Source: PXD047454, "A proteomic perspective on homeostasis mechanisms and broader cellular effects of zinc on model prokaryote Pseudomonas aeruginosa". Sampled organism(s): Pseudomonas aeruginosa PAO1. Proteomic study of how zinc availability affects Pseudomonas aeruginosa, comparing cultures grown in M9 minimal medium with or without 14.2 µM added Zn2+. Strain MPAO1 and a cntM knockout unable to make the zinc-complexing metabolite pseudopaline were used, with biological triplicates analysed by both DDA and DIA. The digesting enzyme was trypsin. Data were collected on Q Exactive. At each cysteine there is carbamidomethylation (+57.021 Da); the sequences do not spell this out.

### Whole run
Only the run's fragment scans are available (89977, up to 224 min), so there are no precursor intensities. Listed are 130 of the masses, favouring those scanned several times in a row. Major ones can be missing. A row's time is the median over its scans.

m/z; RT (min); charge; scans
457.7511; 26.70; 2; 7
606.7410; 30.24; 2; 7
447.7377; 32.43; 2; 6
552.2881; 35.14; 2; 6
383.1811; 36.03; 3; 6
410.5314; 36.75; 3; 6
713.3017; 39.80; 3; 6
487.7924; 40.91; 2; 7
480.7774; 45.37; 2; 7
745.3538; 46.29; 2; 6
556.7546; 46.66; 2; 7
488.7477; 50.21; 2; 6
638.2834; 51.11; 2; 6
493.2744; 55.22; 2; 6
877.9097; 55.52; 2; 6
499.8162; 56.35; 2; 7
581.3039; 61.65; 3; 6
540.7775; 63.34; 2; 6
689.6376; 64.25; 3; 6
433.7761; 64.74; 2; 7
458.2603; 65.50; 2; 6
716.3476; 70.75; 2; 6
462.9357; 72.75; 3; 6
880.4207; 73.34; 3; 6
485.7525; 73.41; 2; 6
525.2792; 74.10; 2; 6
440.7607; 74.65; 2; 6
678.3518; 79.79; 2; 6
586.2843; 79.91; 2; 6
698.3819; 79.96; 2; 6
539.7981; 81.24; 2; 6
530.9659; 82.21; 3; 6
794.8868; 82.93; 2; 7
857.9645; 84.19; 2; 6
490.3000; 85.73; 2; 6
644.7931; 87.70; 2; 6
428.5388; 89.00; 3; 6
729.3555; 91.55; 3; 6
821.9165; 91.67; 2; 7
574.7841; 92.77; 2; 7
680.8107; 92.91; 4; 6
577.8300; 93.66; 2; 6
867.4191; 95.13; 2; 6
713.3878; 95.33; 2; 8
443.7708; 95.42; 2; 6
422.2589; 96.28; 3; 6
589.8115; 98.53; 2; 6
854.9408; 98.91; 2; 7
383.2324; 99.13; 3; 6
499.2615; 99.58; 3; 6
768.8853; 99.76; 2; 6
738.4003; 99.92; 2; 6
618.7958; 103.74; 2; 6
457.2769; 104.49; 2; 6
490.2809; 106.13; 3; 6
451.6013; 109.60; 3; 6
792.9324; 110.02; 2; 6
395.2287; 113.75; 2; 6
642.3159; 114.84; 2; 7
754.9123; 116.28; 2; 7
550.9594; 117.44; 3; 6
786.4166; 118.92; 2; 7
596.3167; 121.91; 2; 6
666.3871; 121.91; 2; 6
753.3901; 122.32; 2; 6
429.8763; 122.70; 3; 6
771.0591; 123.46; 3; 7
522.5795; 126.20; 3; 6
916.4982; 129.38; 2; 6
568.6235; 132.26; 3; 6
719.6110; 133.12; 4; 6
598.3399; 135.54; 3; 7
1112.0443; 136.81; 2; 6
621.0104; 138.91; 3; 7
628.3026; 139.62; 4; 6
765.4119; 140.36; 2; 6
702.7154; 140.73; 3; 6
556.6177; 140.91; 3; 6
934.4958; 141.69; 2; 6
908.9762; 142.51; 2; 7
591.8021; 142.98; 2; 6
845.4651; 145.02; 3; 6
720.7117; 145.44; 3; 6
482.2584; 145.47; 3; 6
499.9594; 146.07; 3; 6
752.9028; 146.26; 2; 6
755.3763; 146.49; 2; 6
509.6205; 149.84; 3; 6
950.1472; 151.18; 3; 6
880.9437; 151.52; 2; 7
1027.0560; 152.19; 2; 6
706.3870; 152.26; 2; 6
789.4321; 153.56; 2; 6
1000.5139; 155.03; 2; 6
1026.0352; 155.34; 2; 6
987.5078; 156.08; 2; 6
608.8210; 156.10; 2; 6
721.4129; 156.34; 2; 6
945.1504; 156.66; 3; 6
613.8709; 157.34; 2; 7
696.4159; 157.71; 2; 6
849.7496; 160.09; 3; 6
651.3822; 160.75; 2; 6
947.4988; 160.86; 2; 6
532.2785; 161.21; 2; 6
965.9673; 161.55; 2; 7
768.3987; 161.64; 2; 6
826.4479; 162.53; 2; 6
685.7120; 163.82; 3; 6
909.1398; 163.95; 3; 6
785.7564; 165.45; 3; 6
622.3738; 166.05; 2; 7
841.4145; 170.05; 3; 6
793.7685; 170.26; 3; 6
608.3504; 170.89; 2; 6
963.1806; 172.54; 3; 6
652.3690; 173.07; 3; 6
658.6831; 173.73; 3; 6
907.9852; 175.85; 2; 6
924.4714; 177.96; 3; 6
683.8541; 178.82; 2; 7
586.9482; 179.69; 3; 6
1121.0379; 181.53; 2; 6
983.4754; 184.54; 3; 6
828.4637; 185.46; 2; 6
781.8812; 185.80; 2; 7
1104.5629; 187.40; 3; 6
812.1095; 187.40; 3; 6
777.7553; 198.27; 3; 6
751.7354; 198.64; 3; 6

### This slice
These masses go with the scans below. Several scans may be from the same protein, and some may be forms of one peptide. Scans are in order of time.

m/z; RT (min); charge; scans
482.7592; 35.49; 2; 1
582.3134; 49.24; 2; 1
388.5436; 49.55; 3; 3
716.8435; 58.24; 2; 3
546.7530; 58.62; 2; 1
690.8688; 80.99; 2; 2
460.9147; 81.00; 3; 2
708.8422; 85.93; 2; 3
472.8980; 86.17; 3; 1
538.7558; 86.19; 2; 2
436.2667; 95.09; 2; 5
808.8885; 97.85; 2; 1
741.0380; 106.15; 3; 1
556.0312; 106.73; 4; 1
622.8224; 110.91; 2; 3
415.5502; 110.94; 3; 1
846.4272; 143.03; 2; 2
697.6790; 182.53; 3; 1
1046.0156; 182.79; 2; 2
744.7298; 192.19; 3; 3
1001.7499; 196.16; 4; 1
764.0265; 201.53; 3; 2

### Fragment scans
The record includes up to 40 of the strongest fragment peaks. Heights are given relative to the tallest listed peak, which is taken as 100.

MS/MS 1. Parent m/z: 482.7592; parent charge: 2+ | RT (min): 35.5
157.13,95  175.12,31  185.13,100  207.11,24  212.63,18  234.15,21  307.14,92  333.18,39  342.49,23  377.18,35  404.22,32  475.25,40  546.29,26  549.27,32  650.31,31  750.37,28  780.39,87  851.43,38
Top hit: IAAYAAAGEK
Est. probability: 99%
From: C4-dicarboxylate transport protein 2 (dctA2, Q9I4F5)
Fragment assignments: a2 (157.13), b2 (185.13), y3 (333.18), int(AAYA) (377.18), y4 (404.22), y5 (475.25), y6 (546.29), y8 (780.39), y9 (851.43)

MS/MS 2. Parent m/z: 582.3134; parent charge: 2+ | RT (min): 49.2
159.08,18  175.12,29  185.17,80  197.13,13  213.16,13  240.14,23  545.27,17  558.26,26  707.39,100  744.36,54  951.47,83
Top hit: VIDEPLGGAHR
Est. probability: 90%
From: Acetyl-coenzyme A carboxylase carboxyl transferase subunit alpha (accA, Q9HXZ2)
Fragment assignments: y1 (175.12), a2 (185.17), b2 (213.16), y7 (707.39), y9 (951.47)

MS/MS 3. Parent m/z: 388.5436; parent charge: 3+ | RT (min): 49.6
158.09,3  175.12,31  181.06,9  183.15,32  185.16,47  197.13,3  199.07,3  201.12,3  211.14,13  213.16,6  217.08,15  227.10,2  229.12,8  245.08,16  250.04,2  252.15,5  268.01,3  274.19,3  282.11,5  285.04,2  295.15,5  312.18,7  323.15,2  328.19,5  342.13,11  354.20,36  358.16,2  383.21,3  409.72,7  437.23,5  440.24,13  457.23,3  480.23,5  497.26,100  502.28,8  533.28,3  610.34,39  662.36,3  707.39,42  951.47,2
The same neutral mass as scan 2, at another charge and at about the same time. Shared peaks include that scan's b2, y1, y7 and y9.
Top hit: VIDEPLGGAHR
Est. probability: 99%
From: Acetyl-coenzyme A carboxylase carboxyl transferase subunit alpha (accA, Q9HXZ2)
Fragment assignments: y1-NH3 (158.09), y1 (175.12), int(PL-CO) (183.15), a2 (185.16), int(ID-CO) (201.12), int(PL) (211.14), b2 (213.16), int(DE-CO) (217.08), int(EP) (227.10), int(ID) (229.12), int(DE) (245.08), y2-NH3 (295.15), y2 (312.18), int(GGAH) (323.15), b3 (328.19), int(DEP) (342.13), y7++ (354.20), int(IDE) (358.16), y3 (383.21), y8-H2O++ (409.72), y4 (440.24), b4 (457.23), y5-NH3 (480.23), y5 (497.26), int(PLGGAH) (533.28), y6 (610.34), y7 (707.39), y9 (951.47)

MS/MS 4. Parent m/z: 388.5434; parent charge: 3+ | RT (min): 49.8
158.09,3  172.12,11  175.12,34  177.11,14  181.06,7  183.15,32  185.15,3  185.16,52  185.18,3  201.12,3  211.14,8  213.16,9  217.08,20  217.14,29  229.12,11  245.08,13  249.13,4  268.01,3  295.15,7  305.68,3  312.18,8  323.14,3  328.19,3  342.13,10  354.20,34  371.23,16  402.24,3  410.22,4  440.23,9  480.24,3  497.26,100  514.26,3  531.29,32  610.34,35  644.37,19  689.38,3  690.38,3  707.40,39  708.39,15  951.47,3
The same precursor as scan 3 and at about the same time. Shared peaks include scan 3's y1, y2, y4, y5, y6, y7, y7++ and y9.
Top hit: VIDEPLGGAHR
Est. probability: 99%
From: Acetyl-coenzyme A carboxylase carboxyl transferase subunit alpha (accA, Q9HXZ2)
Fragment assignments: y1-NH3 (158.09), y1 (175.12), int(PL-CO) (183.15), a2 (185.16), int(ID-CO) (201.12), int(PL) (211.14), b2 (213.16), int(DE-CO) (217.08), int(ID) (229.12), int(DE) (245.08), y5++ (249.13), y2-NH3 (295.15), y6++ (305.68), y2 (312.18), int(GGAH) (323.14), b3 (328.19), int(DEP) (342.13), y7++ (354.20), y4 (440.23), y5-NH3 (480.24), y5 (497.26), y6 (610.34), y7-NH3 (690.38), y7 (707.40), y9 (951.47)

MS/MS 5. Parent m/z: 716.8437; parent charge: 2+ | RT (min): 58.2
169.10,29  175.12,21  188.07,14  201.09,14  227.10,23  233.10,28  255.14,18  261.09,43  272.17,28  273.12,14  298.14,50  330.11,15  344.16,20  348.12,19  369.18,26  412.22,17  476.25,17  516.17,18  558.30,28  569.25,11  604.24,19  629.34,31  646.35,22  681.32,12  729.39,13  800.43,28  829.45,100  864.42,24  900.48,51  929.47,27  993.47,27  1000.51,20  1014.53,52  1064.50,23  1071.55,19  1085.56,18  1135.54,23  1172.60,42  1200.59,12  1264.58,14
Top hit: APEAAEAM(ox)GITAER
Est. probability: 90%
From: Acetyl-coenzyme A carboxylase carboxyl transferase subunit alpha (accA, Q9HXZ2)
Fragment assignments: b2 (169.10), y1 (175.12), b3 (298.14), b4 (369.18), y4 (476.25), b6 (569.25), y6 (646.35), y13++ (681.32), y7-CH4SO (729.39), y8-CH4SO (800.43), y8 (864.42), y9-CH4SO (929.47), y9 (993.47), y10 (1064.50), y11 (1135.54), y12-CH4SO (1200.59), y12 (1264.58)
Probably mixed in: MESANAISASAQPR/2 at m/z 716.85, with b2 (261.09), y2 (272.17), b3 (348.12), y5 (558.30), b6 (604.24), y6 (629.34), y8 (829.45), y9 (900.48), y10 (1014.53), y11 (1085.56), y12 (1172.60)

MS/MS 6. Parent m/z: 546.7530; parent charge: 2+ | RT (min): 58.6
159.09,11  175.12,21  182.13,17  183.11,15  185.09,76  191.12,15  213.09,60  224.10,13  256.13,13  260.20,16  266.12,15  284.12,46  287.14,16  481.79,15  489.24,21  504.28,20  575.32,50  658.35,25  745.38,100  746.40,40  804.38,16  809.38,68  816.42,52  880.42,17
Top hit: DPASM(ox)AESIR
Est. probability: 99%
From: Acetyl-coenzyme A carboxylase carboxyl transferase subunit alpha (accA, Q9HXZ2)
Fragment assignments: y1 (175.12), a2 (185.09), b2 (213.09), a3 (256.13), b3-H2O (266.12), b3 (284.12), y9++ (489.24), y4 (504.28), y5 (575.32), y6-CH4SO (658.35), y7 (809.38), y8-CH4SO (816.42), y8 (880.42)

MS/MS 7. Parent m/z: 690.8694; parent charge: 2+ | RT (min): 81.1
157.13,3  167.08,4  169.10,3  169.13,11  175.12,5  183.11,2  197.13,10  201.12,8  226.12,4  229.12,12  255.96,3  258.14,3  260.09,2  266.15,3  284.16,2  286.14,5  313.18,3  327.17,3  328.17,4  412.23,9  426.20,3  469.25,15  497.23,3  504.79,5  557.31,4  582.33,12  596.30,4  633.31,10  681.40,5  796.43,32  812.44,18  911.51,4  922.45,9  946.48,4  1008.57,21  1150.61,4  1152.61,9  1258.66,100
Top hit: LDGSPVMVIGHQK
Est. probability: 99%
From: Acetyl-coenzyme A carboxylase carboxyl transferase subunit alpha (accA, Q9HXZ2)
Fragment assignments: a2 (201.12), b2 (229.12), a3 (258.14), int(DGS) (260.09), int(SPV-H2O) (266.15), int(SPV) (284.16), b3 (286.14), int(PVM) (328.17), y3 (412.23), y4 (469.25), y9++ (504.79), y5 (582.33), y6 (681.40), y7 (812.44), y8 (911.51), y9 (1008.57), y11 (1152.61)

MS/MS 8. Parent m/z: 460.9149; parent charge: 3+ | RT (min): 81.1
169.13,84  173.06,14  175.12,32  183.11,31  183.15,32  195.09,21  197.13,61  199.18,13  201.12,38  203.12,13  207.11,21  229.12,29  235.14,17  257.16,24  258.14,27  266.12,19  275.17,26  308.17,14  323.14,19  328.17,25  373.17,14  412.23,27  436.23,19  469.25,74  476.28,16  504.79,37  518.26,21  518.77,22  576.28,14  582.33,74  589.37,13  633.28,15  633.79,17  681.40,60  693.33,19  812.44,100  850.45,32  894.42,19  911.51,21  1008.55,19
Same neutral mass as scan 7, in a different charge state and at about the same time. Recurring here: that scan's y3, y4, y5, y6, y7, y8, y9 and y9++.
Top hit: LDGSPVMVIGHQK
Est. probability: 99%
From: Acetyl-coenzyme A carboxylase carboxyl transferase subunit alpha (accA, Q9HXZ2)
Fragment assignments: int(PV-CO) (169.13), int(DG) (173.06), int(GH) (195.09), int(PV) (197.13), a2 (201.12), b2 (229.12), y2-H2O (257.16), a3 (258.14), int(HQ) (266.12), y2 (275.17), int(IGH) (308.17), int(GHQ) (323.14), int(PVM) (328.17), b4 (373.17), y3 (412.23), int(IGHQ) (436.23), y4 (469.25), y9++ (504.79), y5 (582.33), y6 (681.40), y7 (812.44), y8 (911.51), y9 (1008.55)

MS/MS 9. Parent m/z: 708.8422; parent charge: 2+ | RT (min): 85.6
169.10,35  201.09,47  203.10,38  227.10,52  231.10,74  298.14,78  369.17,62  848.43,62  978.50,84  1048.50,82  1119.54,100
Against scan 5, this peptide measures about 16.00 Da lighter. Shared peaks include scan 5's b2, b3 and b4. Shifted by that mass: that scan's y8 to 848.43, y10 to 1048.50, y11 to 1119.54.
Top hit: APEAAEAMGITAER
Est. probability: 90%
From: Acetyl-coenzyme A carboxylase carboxyl transferase subunit alpha (accA, Q9HXZ2)
Fragment assignments: b2 (169.10), int(EA) (201.09), int(PE) (227.10), b3 (298.14), b4 (369.17), y8 (848.43), y10 (1048.50), y11 (1119.54)

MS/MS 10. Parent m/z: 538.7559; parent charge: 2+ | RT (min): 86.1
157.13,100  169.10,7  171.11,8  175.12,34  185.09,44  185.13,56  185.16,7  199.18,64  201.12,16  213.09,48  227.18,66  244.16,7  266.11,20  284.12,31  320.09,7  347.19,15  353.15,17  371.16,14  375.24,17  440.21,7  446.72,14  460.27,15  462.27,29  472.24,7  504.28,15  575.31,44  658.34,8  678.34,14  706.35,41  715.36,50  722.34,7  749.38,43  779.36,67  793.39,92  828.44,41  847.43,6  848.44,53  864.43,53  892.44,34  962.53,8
Against scan 6, this peptide measures about 15.99 Da lighter. The peaks in common include scan 6's b2, b3, y1, y4 and y5. Shifted by that mass: that scan's y7 to 793.39, y8 to 864.43.
Top hit: DPASMAESIR
Est. probability: 99%
From: Acetyl-coenzyme A carboxylase carboxyl transferase subunit alpha (accA, Q9HXZ2)
Fragment assignments: y1 (175.12), a2 (185.09), b2 (213.09), b3-H2O (266.11), b3 (284.12), b4-H2O (353.15), b4 (371.16), y3 (375.24), y9-H2O++ (472.24), y4 (504.28), y5 (575.31), y6 (706.35), y7 (793.39), y8 (864.43)
Probably mixed in: ALLGDM(ox)LAEK/2 at m/z 538.79, with b2 (185.13), y3 (347.19), y4 (460.27), y6 (722.34), y7 (779.36), y8 (892.44)

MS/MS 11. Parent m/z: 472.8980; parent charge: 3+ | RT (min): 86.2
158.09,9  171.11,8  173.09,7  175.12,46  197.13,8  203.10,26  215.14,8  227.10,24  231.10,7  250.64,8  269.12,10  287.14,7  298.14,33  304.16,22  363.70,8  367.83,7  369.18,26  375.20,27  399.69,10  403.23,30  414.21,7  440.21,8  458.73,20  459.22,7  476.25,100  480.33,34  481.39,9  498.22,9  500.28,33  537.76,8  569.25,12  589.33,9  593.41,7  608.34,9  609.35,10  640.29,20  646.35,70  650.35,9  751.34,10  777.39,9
Relative to scan 5, the neutral mass is about 16.00 Da lighter. Recurring here: scan 5's b3, b4, b6, y1, y4 and y6.
Top hit: APEAAEAMGITAER
Est. probability: 99%
From: Acetyl-coenzyme A carboxylase carboxyl transferase subunit alpha (accA, Q9HXZ2)
Fragment assignments: y1-NH3 (158.09), int(GI) (171.11), int(TA) (173.09), y1 (175.12), int(IT-H2O) (197.13), int(IT) (215.14), int(PE) (227.10), y2-NH3 (287.14), b3 (298.14), y2 (304.16), b4 (369.18), y3 (375.20), b5 (440.21), y4-NH3 (459.22), y4 (476.25), int(PEAAE) (498.22), b6 (569.25), y5 (589.33), b7 (640.29), y6 (646.35), y7 (777.39)

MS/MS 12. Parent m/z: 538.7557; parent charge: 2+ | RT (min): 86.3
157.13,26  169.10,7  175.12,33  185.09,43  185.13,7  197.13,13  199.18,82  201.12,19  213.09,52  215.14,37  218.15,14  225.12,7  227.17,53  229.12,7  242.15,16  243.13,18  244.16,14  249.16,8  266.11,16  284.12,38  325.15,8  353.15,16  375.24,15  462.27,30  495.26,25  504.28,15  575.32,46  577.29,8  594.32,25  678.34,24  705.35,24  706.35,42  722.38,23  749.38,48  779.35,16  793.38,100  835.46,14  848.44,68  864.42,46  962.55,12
Same precursor as scan 10 and at about the same time. Shared peaks include that scan's b3, y1, y3, y4, y5, y6, y7 and y8.
Top hit: DPASMAESIR
Est. probability: 99%
From: Acetyl-coenzyme A carboxylase carboxyl transferase subunit alpha (accA, Q9HXZ2)
Fragment assignments: int(PA) (169.10), y1 (175.12), a2 (185.09), int(SI) (201.12), b2 (213.09), b3-H2O (266.11), b3 (284.12), b4-H2O (353.15), y3 (375.24), y4 (504.28), y5 (575.32), y6 (706.35), y7 (793.38), y8 (864.42)
Probably mixed in: ELIQVNYAK/2 at m/z 539.30, with y2 (218.15), b2 (243.13), y4 (495.26), y5 (594.32), y6 (722.38), y7 (835.46)

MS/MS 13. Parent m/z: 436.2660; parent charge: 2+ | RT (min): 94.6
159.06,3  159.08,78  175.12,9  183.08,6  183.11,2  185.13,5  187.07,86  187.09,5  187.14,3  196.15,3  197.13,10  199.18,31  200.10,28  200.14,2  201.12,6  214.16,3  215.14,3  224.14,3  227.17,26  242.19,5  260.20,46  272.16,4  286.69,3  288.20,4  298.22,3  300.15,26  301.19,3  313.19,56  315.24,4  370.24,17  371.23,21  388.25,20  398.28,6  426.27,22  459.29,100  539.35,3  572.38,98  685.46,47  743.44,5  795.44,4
Top hit: GELLAQLK
Est. probability: 99%
From: Acetyl-coenzyme A carboxylase carboxyl transferase subunit alpha (accA, Q9HXZ2)
Fragment assignments: a2 (159.08), int(LA) (185.13), b2 (187.07), int(LL-CO) (199.18), int(AQ) (200.10), int(LL) (227.17), y2-H2O (242.19), y2 (260.20), a3 (272.16), y5++ (286.69), b3 (300.15), int(LAQ) (313.19), y3-H2O (370.24), y3-NH3 (371.23), y3 (388.25), int(LLAQ) (426.27), y4 (459.29), y5 (572.38), y6 (685.46)

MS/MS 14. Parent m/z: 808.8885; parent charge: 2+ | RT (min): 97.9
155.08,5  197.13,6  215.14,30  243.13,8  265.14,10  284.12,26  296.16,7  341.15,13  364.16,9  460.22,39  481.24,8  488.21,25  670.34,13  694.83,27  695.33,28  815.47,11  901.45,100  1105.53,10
Top hit: VEPGEGFPAGAQLCGK
Est. probability: 90%
From: ribonucleoside-diphosphate reductase (nrdJb, Q9HT77)
Fragment assignments: int(PG) (155.08), int(EPG) (284.12), int(PGEG) (341.15), y3 (364.16), y4-NH3 (460.22), int(PGEGF) (488.21), y14++ (694.83), y14++ iso1 (695.33), y9 (901.45), y11 (1105.53)

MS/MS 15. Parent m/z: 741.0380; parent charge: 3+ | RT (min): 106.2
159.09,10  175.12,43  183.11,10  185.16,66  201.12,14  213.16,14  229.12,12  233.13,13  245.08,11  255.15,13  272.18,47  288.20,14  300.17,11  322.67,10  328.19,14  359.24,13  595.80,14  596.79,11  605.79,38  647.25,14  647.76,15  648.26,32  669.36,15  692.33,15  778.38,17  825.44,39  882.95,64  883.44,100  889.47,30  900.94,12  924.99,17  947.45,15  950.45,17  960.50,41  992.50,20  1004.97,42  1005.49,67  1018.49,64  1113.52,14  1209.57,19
Relative to scan 3, this peptide measures about 1057.48 Da heavier. Recurring here: scan 3's b2, b3 and y1. Shifted by that mass, divided by the ion's charge: that scan's y7++ to 882.95 (y17++ here).
Top hit: VIDEPLGGAHRDPASMAESIR
Est. probability: 90%
From: Acetyl-coenzyme A carboxylase carboxyl transferase subunit alpha (accA, Q9HXZ2)
Fragment assignments: y1 (175.12), a2 (185.16), b2 (213.16), y2 (288.20), b3 (328.19), y17++ (882.95), y18++ (947.45), y19++ (1004.97)

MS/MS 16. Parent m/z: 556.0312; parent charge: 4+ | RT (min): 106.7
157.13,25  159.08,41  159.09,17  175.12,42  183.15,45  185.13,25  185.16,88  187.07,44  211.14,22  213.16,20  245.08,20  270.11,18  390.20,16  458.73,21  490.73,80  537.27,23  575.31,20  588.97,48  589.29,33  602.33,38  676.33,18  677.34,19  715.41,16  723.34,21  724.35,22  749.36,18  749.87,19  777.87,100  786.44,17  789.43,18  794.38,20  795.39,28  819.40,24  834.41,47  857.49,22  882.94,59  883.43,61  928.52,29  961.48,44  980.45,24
The same neutral mass as scan 15, at another charge. Recurring here: that scan's b2, y1 and y17++.
Top hit: VIDEPLGGAHRDPASMAESIR
Est. probability: 90%
From: Acetyl-coenzyme A carboxylase carboxyl transferase subunit alpha (accA, Q9HXZ2)
Fragment assignments: y1 (175.12), a2 (185.16), b2 (213.16), y5 (575.31), y17+++ (588.97), y12-H2O++ (676.33), y14++ (749.36), b15-NH3++ (749.87), y15++ (777.87), y16++ (834.41), y17++ (882.94), y9 (961.48)
Probably mixed in: ALAAALGQIER/2 at m/z 556.82, with b2 (185.13), y5 (602.33), y6 (715.41), y7 (786.44), y8 (857.49), y9 (928.52)

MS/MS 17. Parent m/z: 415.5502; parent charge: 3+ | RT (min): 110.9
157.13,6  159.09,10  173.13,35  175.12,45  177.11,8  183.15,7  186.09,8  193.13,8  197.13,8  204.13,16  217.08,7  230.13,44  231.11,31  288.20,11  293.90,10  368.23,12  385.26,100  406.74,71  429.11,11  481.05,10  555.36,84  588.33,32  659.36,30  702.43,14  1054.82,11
Top hit: GQSEAIAWNLR
Est. probability: 99%
From: Acetyl-coenzyme A carboxylase carboxyl transferase subunit alpha (accA, Q9HXZ2)
Fragment assignments: imm W (159.09), y1 (175.12), b2 (186.09), y2 (288.20), y4 (588.33), y5 (659.36)

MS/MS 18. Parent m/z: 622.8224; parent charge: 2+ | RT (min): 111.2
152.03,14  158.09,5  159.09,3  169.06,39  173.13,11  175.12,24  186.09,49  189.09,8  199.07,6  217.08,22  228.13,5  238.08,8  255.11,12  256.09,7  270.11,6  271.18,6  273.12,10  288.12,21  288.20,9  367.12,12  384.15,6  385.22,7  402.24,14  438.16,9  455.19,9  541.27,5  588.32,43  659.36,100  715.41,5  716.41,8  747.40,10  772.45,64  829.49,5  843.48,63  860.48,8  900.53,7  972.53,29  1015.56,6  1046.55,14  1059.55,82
Same neutral mass as scan 17, at another charge and at about the same time. Shared peaks include scan 17's b2, y1, y2, y4 and y5.
Top hit: GQSEAIAWNLR
Est. probability: 99%
From: Acetyl-coenzyme A carboxylase carboxyl transferase subunit alpha (accA, Q9HXZ2)
Fragment assignments: a2 (158.09), imm W (159.09), b2-NH3 (169.06), y1 (175.12), b2 (186.09), int(SE-CO) (189.09), int(SE-H2O) (199.07), int(SE) (217.08), int(NL) (228.13), b3-H2O (255.11), b3-NH3 (256.09), int(SEA-H2O) (270.11), y2-NH3 (271.18), b3 (273.12), int(SEA) (288.12), y2 (288.20), b4-H2O (384.15), y3-NH3 (385.22), y3 (402.24), b5-H2O (455.19), y4 (588.32), y5 (659.36), y6 (772.45), y7 (843.48), y8 (972.53), y9 (1059.55)

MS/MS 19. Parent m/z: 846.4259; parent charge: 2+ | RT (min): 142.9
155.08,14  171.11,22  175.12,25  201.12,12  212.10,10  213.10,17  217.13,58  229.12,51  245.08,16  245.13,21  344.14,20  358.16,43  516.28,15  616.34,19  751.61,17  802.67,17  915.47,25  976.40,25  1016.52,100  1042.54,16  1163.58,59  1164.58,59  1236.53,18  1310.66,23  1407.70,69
Top hit: GINPFFTNNAGEAALR
Est. probability: 99%
From: Porin domain-containing protein (PA1974, Q9I2D1)
Fragment assignments: b2 (171.11), y1 (175.12), int(NP) (212.10), int(PF-CO) (217.13), int(PF) (245.13), y6 (616.34), y9 (915.47), y10 (1016.52), y11 (1163.58), y11 iso1 (1164.58), y12 (1310.66), y13 (1407.70)

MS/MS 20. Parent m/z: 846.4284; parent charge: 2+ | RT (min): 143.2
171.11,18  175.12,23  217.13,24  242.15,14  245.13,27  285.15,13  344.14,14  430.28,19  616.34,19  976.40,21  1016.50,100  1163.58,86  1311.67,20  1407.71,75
The same precursor as scan 19 and at about the same time. Recurring here: that scan's b2, y1, y6, y10, y11 and y13.
Top hit: GINPFFTNNAGEAALR
Est. probability: 90%
From: Porin domain-containing protein (PA1974, Q9I2D1)
Fragment assignments: b2 (171.11), y1 (175.12), int(PF-CO) (217.13), int(PF) (245.13), b3 (285.15), y4 (430.28), y6 (616.34), y10 (1016.50), y11 (1163.58), y13 (1407.71)

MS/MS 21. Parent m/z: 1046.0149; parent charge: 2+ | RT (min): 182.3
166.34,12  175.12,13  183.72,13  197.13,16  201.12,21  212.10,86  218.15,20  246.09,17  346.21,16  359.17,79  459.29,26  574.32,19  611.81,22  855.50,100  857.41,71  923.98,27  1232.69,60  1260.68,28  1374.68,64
Top hit: MNPNFLDFEQPIADLQAK
Est. probability: 90%
From: Acetyl-coenzyme A carboxylase carboxyl transferase subunit alpha (accA, Q9HXZ2)
Fragment assignments: y2-NH3 (201.12), y2 (218.15), b2 (246.09), y3 (346.21), int(PNF) (359.17), y4 (459.29), y5 (574.32), y8 (855.50), y12 (1374.68)

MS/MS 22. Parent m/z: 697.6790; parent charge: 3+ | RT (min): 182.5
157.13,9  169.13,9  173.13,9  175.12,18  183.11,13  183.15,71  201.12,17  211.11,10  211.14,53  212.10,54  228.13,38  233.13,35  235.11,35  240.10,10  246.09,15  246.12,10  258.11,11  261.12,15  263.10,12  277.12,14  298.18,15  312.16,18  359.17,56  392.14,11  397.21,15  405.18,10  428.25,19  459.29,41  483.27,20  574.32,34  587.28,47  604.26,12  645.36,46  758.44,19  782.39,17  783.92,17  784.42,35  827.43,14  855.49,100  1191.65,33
Same neutral mass as scan 21, at another charge and at about the same time. The peaks in common include that scan's b2, y4, y5 and y8.
Top hit: MNPNFLDFEQPIADLQAK
Est. probability: 90%
From: Acetyl-coenzyme A carboxylase carboxyl transferase subunit alpha (accA, Q9HXZ2)
Fragment assignments: y2-NH3 (201.12), b2 (246.09), int(PNF) (359.17), int(DFE) (392.14), int(PIAD) (397.21), int(FEQ) (405.18), y8++ (428.25), y4 (459.29), y9-H2O++ (483.27), y5 (574.32), int(PNFLD) (587.28), b5 (604.26), y6 (645.36), y7 (758.44), y8 (855.49)

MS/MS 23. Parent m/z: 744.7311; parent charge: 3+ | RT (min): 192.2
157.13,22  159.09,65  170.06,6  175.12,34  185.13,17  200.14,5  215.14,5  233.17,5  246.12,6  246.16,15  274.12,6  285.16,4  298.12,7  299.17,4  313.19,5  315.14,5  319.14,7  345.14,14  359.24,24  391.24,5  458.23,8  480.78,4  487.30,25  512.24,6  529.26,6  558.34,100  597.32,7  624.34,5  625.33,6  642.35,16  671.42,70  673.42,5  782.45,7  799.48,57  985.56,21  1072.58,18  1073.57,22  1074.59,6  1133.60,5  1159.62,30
Top hit: ALTENIFGNLSSWQIAQLAR
Est. probability: 99%
From: Acetyl-coenzyme A carboxylase carboxyl transferase subunit alpha (accA, Q9HXZ2)
Fragment assignments: a2 (157.13), imm W (159.09), y1 (175.12), b2 (185.13), int(LT) (215.14), int(SW-CO) (246.12), y2 (246.16), int(SW) (274.12), int(GNL) (285.16), int(QIA) (313.19), int(WQ) (315.14), int(FGN) (319.14), int(TEN) (345.14), y3 (359.24), int(LTEN) (458.23), y4 (487.30), b5-NH3 (512.24), b5 (529.26), y5 (558.34), b6-H2O (624.34), b6-NH3 (625.33), b6 (642.35), y6 (671.42), y7-NH3 (782.45), y7 (799.48), y8 (985.56), y9 (1072.58), b10 (1073.57), y10 (1159.62)

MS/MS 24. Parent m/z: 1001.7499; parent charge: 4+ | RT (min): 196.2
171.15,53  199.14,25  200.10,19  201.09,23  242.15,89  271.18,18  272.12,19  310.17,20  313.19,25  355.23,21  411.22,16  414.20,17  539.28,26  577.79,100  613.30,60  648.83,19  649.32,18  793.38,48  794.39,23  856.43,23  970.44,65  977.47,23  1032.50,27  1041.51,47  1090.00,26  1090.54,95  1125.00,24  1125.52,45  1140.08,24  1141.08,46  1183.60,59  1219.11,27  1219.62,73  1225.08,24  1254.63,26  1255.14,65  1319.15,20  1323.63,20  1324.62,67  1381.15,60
Top hit: VVNEAEEQALAAAAEAASVVQMDETLERPDTLIGATYK
Est. probability: 90%
From: ribonucleoside-diphosphate reductase (nrdJb, Q9HT77)
Fragment assignments: a2 (171.15), b2 (199.14), int(IGA) (242.15), int(AAE) (272.12), y2 (310.17), b3 (313.19), int(LIGA) (355.23), y3 (411.22), int(VNEA) (414.20), y5 (539.28), b9 (970.44), y18-NH3++ (1032.50), y19++ (1090.54), y20++ (1140.08), y21++ (1183.60), y22++ (1219.11), y22++ iso1 (1219.62), y23++ (1254.63), y23++ iso1 (1255.14), y24++ (1319.15)

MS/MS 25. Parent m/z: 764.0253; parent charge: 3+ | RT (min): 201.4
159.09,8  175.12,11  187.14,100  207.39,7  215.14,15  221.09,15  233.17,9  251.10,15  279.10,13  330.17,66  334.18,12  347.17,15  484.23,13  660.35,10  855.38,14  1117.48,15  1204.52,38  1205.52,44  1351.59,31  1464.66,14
Top hit: TLDYIGYLFSDFEELHGDR
Est. probability: 99%
From: Acetyl-coenzyme A carboxylase carboxyl transferase subunit alpha (accA, Q9HXZ2)
Fragment assignments: y1 (175.12), a2 (187.14), b2 (215.14), int(GY) (221.09), int(DY-CO) (251.10), int(DY) (279.10), b3 (330.17), int(YIG) (334.18), y3 (347.17), y4 (484.23), y7 (855.38), y9 (1117.48), y10 (1204.52), y10 iso1 (1205.52), y11 (1351.59), y12 (1464.66)

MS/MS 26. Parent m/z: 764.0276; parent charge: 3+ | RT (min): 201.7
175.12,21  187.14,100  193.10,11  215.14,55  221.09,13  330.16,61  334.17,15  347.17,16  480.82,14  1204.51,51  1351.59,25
The same precursor as scan 25 and at about the same time. Recurring here: that scan's b2, b3, y1, y3, y10 and y11.
Top hit: TLDYIGYLFSDFEELHGDR
Est. probability: 90%
From: Acetyl-coenzyme A carboxylase carboxyl transferase subunit alpha (accA, Q9HXZ2)
Fragment assignments: y1 (175.12), a2 (187.14), int(GY-CO) (193.10), b2 (215.14), int(GY) (221.09), b3 (330.16), int(YIG) (334.17), y3 (347.17), y10 (1204.51), y11 (1351.59)

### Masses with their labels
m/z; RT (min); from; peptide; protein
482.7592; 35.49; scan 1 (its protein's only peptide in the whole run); IAAYAAAGEK; dctA2 (rests on one peptide)
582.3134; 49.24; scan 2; VIDEPLGGAHR; accA
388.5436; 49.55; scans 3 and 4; VIDEPLGGAHR; accA
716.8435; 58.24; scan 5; APEAAEAM(ox)GITAER; accA
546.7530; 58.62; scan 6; DPASM(ox)AESIR; accA
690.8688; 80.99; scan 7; LDGSPVMVIGHQK; accA
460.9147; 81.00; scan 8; LDGSPVMVIGHQK; accA
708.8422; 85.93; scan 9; APEAAEAMGITAER; accA
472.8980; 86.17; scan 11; APEAAEAMGITAER; accA
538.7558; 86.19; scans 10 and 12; DPASMAESIR; accA
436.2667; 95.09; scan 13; GELLAQLK; accA
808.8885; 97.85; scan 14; VEPGEGFPAGAQLCGK; nrdJb
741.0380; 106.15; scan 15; VIDEPLGGAHRDPASMAESIR; accA
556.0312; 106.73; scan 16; VIDEPLGGAHRDPASMAESIR; accA
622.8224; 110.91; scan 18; GQSEAIAWNLR; accA
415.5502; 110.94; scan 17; GQSEAIAWNLR; accA
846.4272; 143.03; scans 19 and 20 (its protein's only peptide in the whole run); GINPFFTNNAGEAALR; Porin domain-containing protein (Q9I2D1) (rests on one peptide)
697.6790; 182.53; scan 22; MNPNFLDFEQPIADLQAK; accA
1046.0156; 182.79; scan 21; MNPNFLDFEQPIADLQAK; accA
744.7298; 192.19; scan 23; ALTENIFGNLSSWQIAQLAR; accA
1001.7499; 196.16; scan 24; VVNEAEEQALAAAAEAASVVQMDETLERPDTLIGATYK; nrdJb
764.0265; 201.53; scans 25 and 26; TLDYIGYLFSDFEELHGDR; accA

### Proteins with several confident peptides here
- Scans 2, 3, 4, 5, 6, 7, 8, 9, 10, 11, 12, 13, 15, 16, 17, 18, 21, 22, 23, 25 and 26: 10 peptides of Acetyl-coenzyme A carboxylase carboxyl transferase subunit alpha (accA, Q9HXZ2). These scans cover residues 1-18, 46-65, 72-90, 105-117, 173-183, 241-254 and 264-292 of its 316 residues.
- Scans 14 and 24: 2 peptides of ribonucleoside-diphosphate reductase (nrdJb, Q9HT77). These scans cover residues 15-52 and 190-205 of its 229 residues.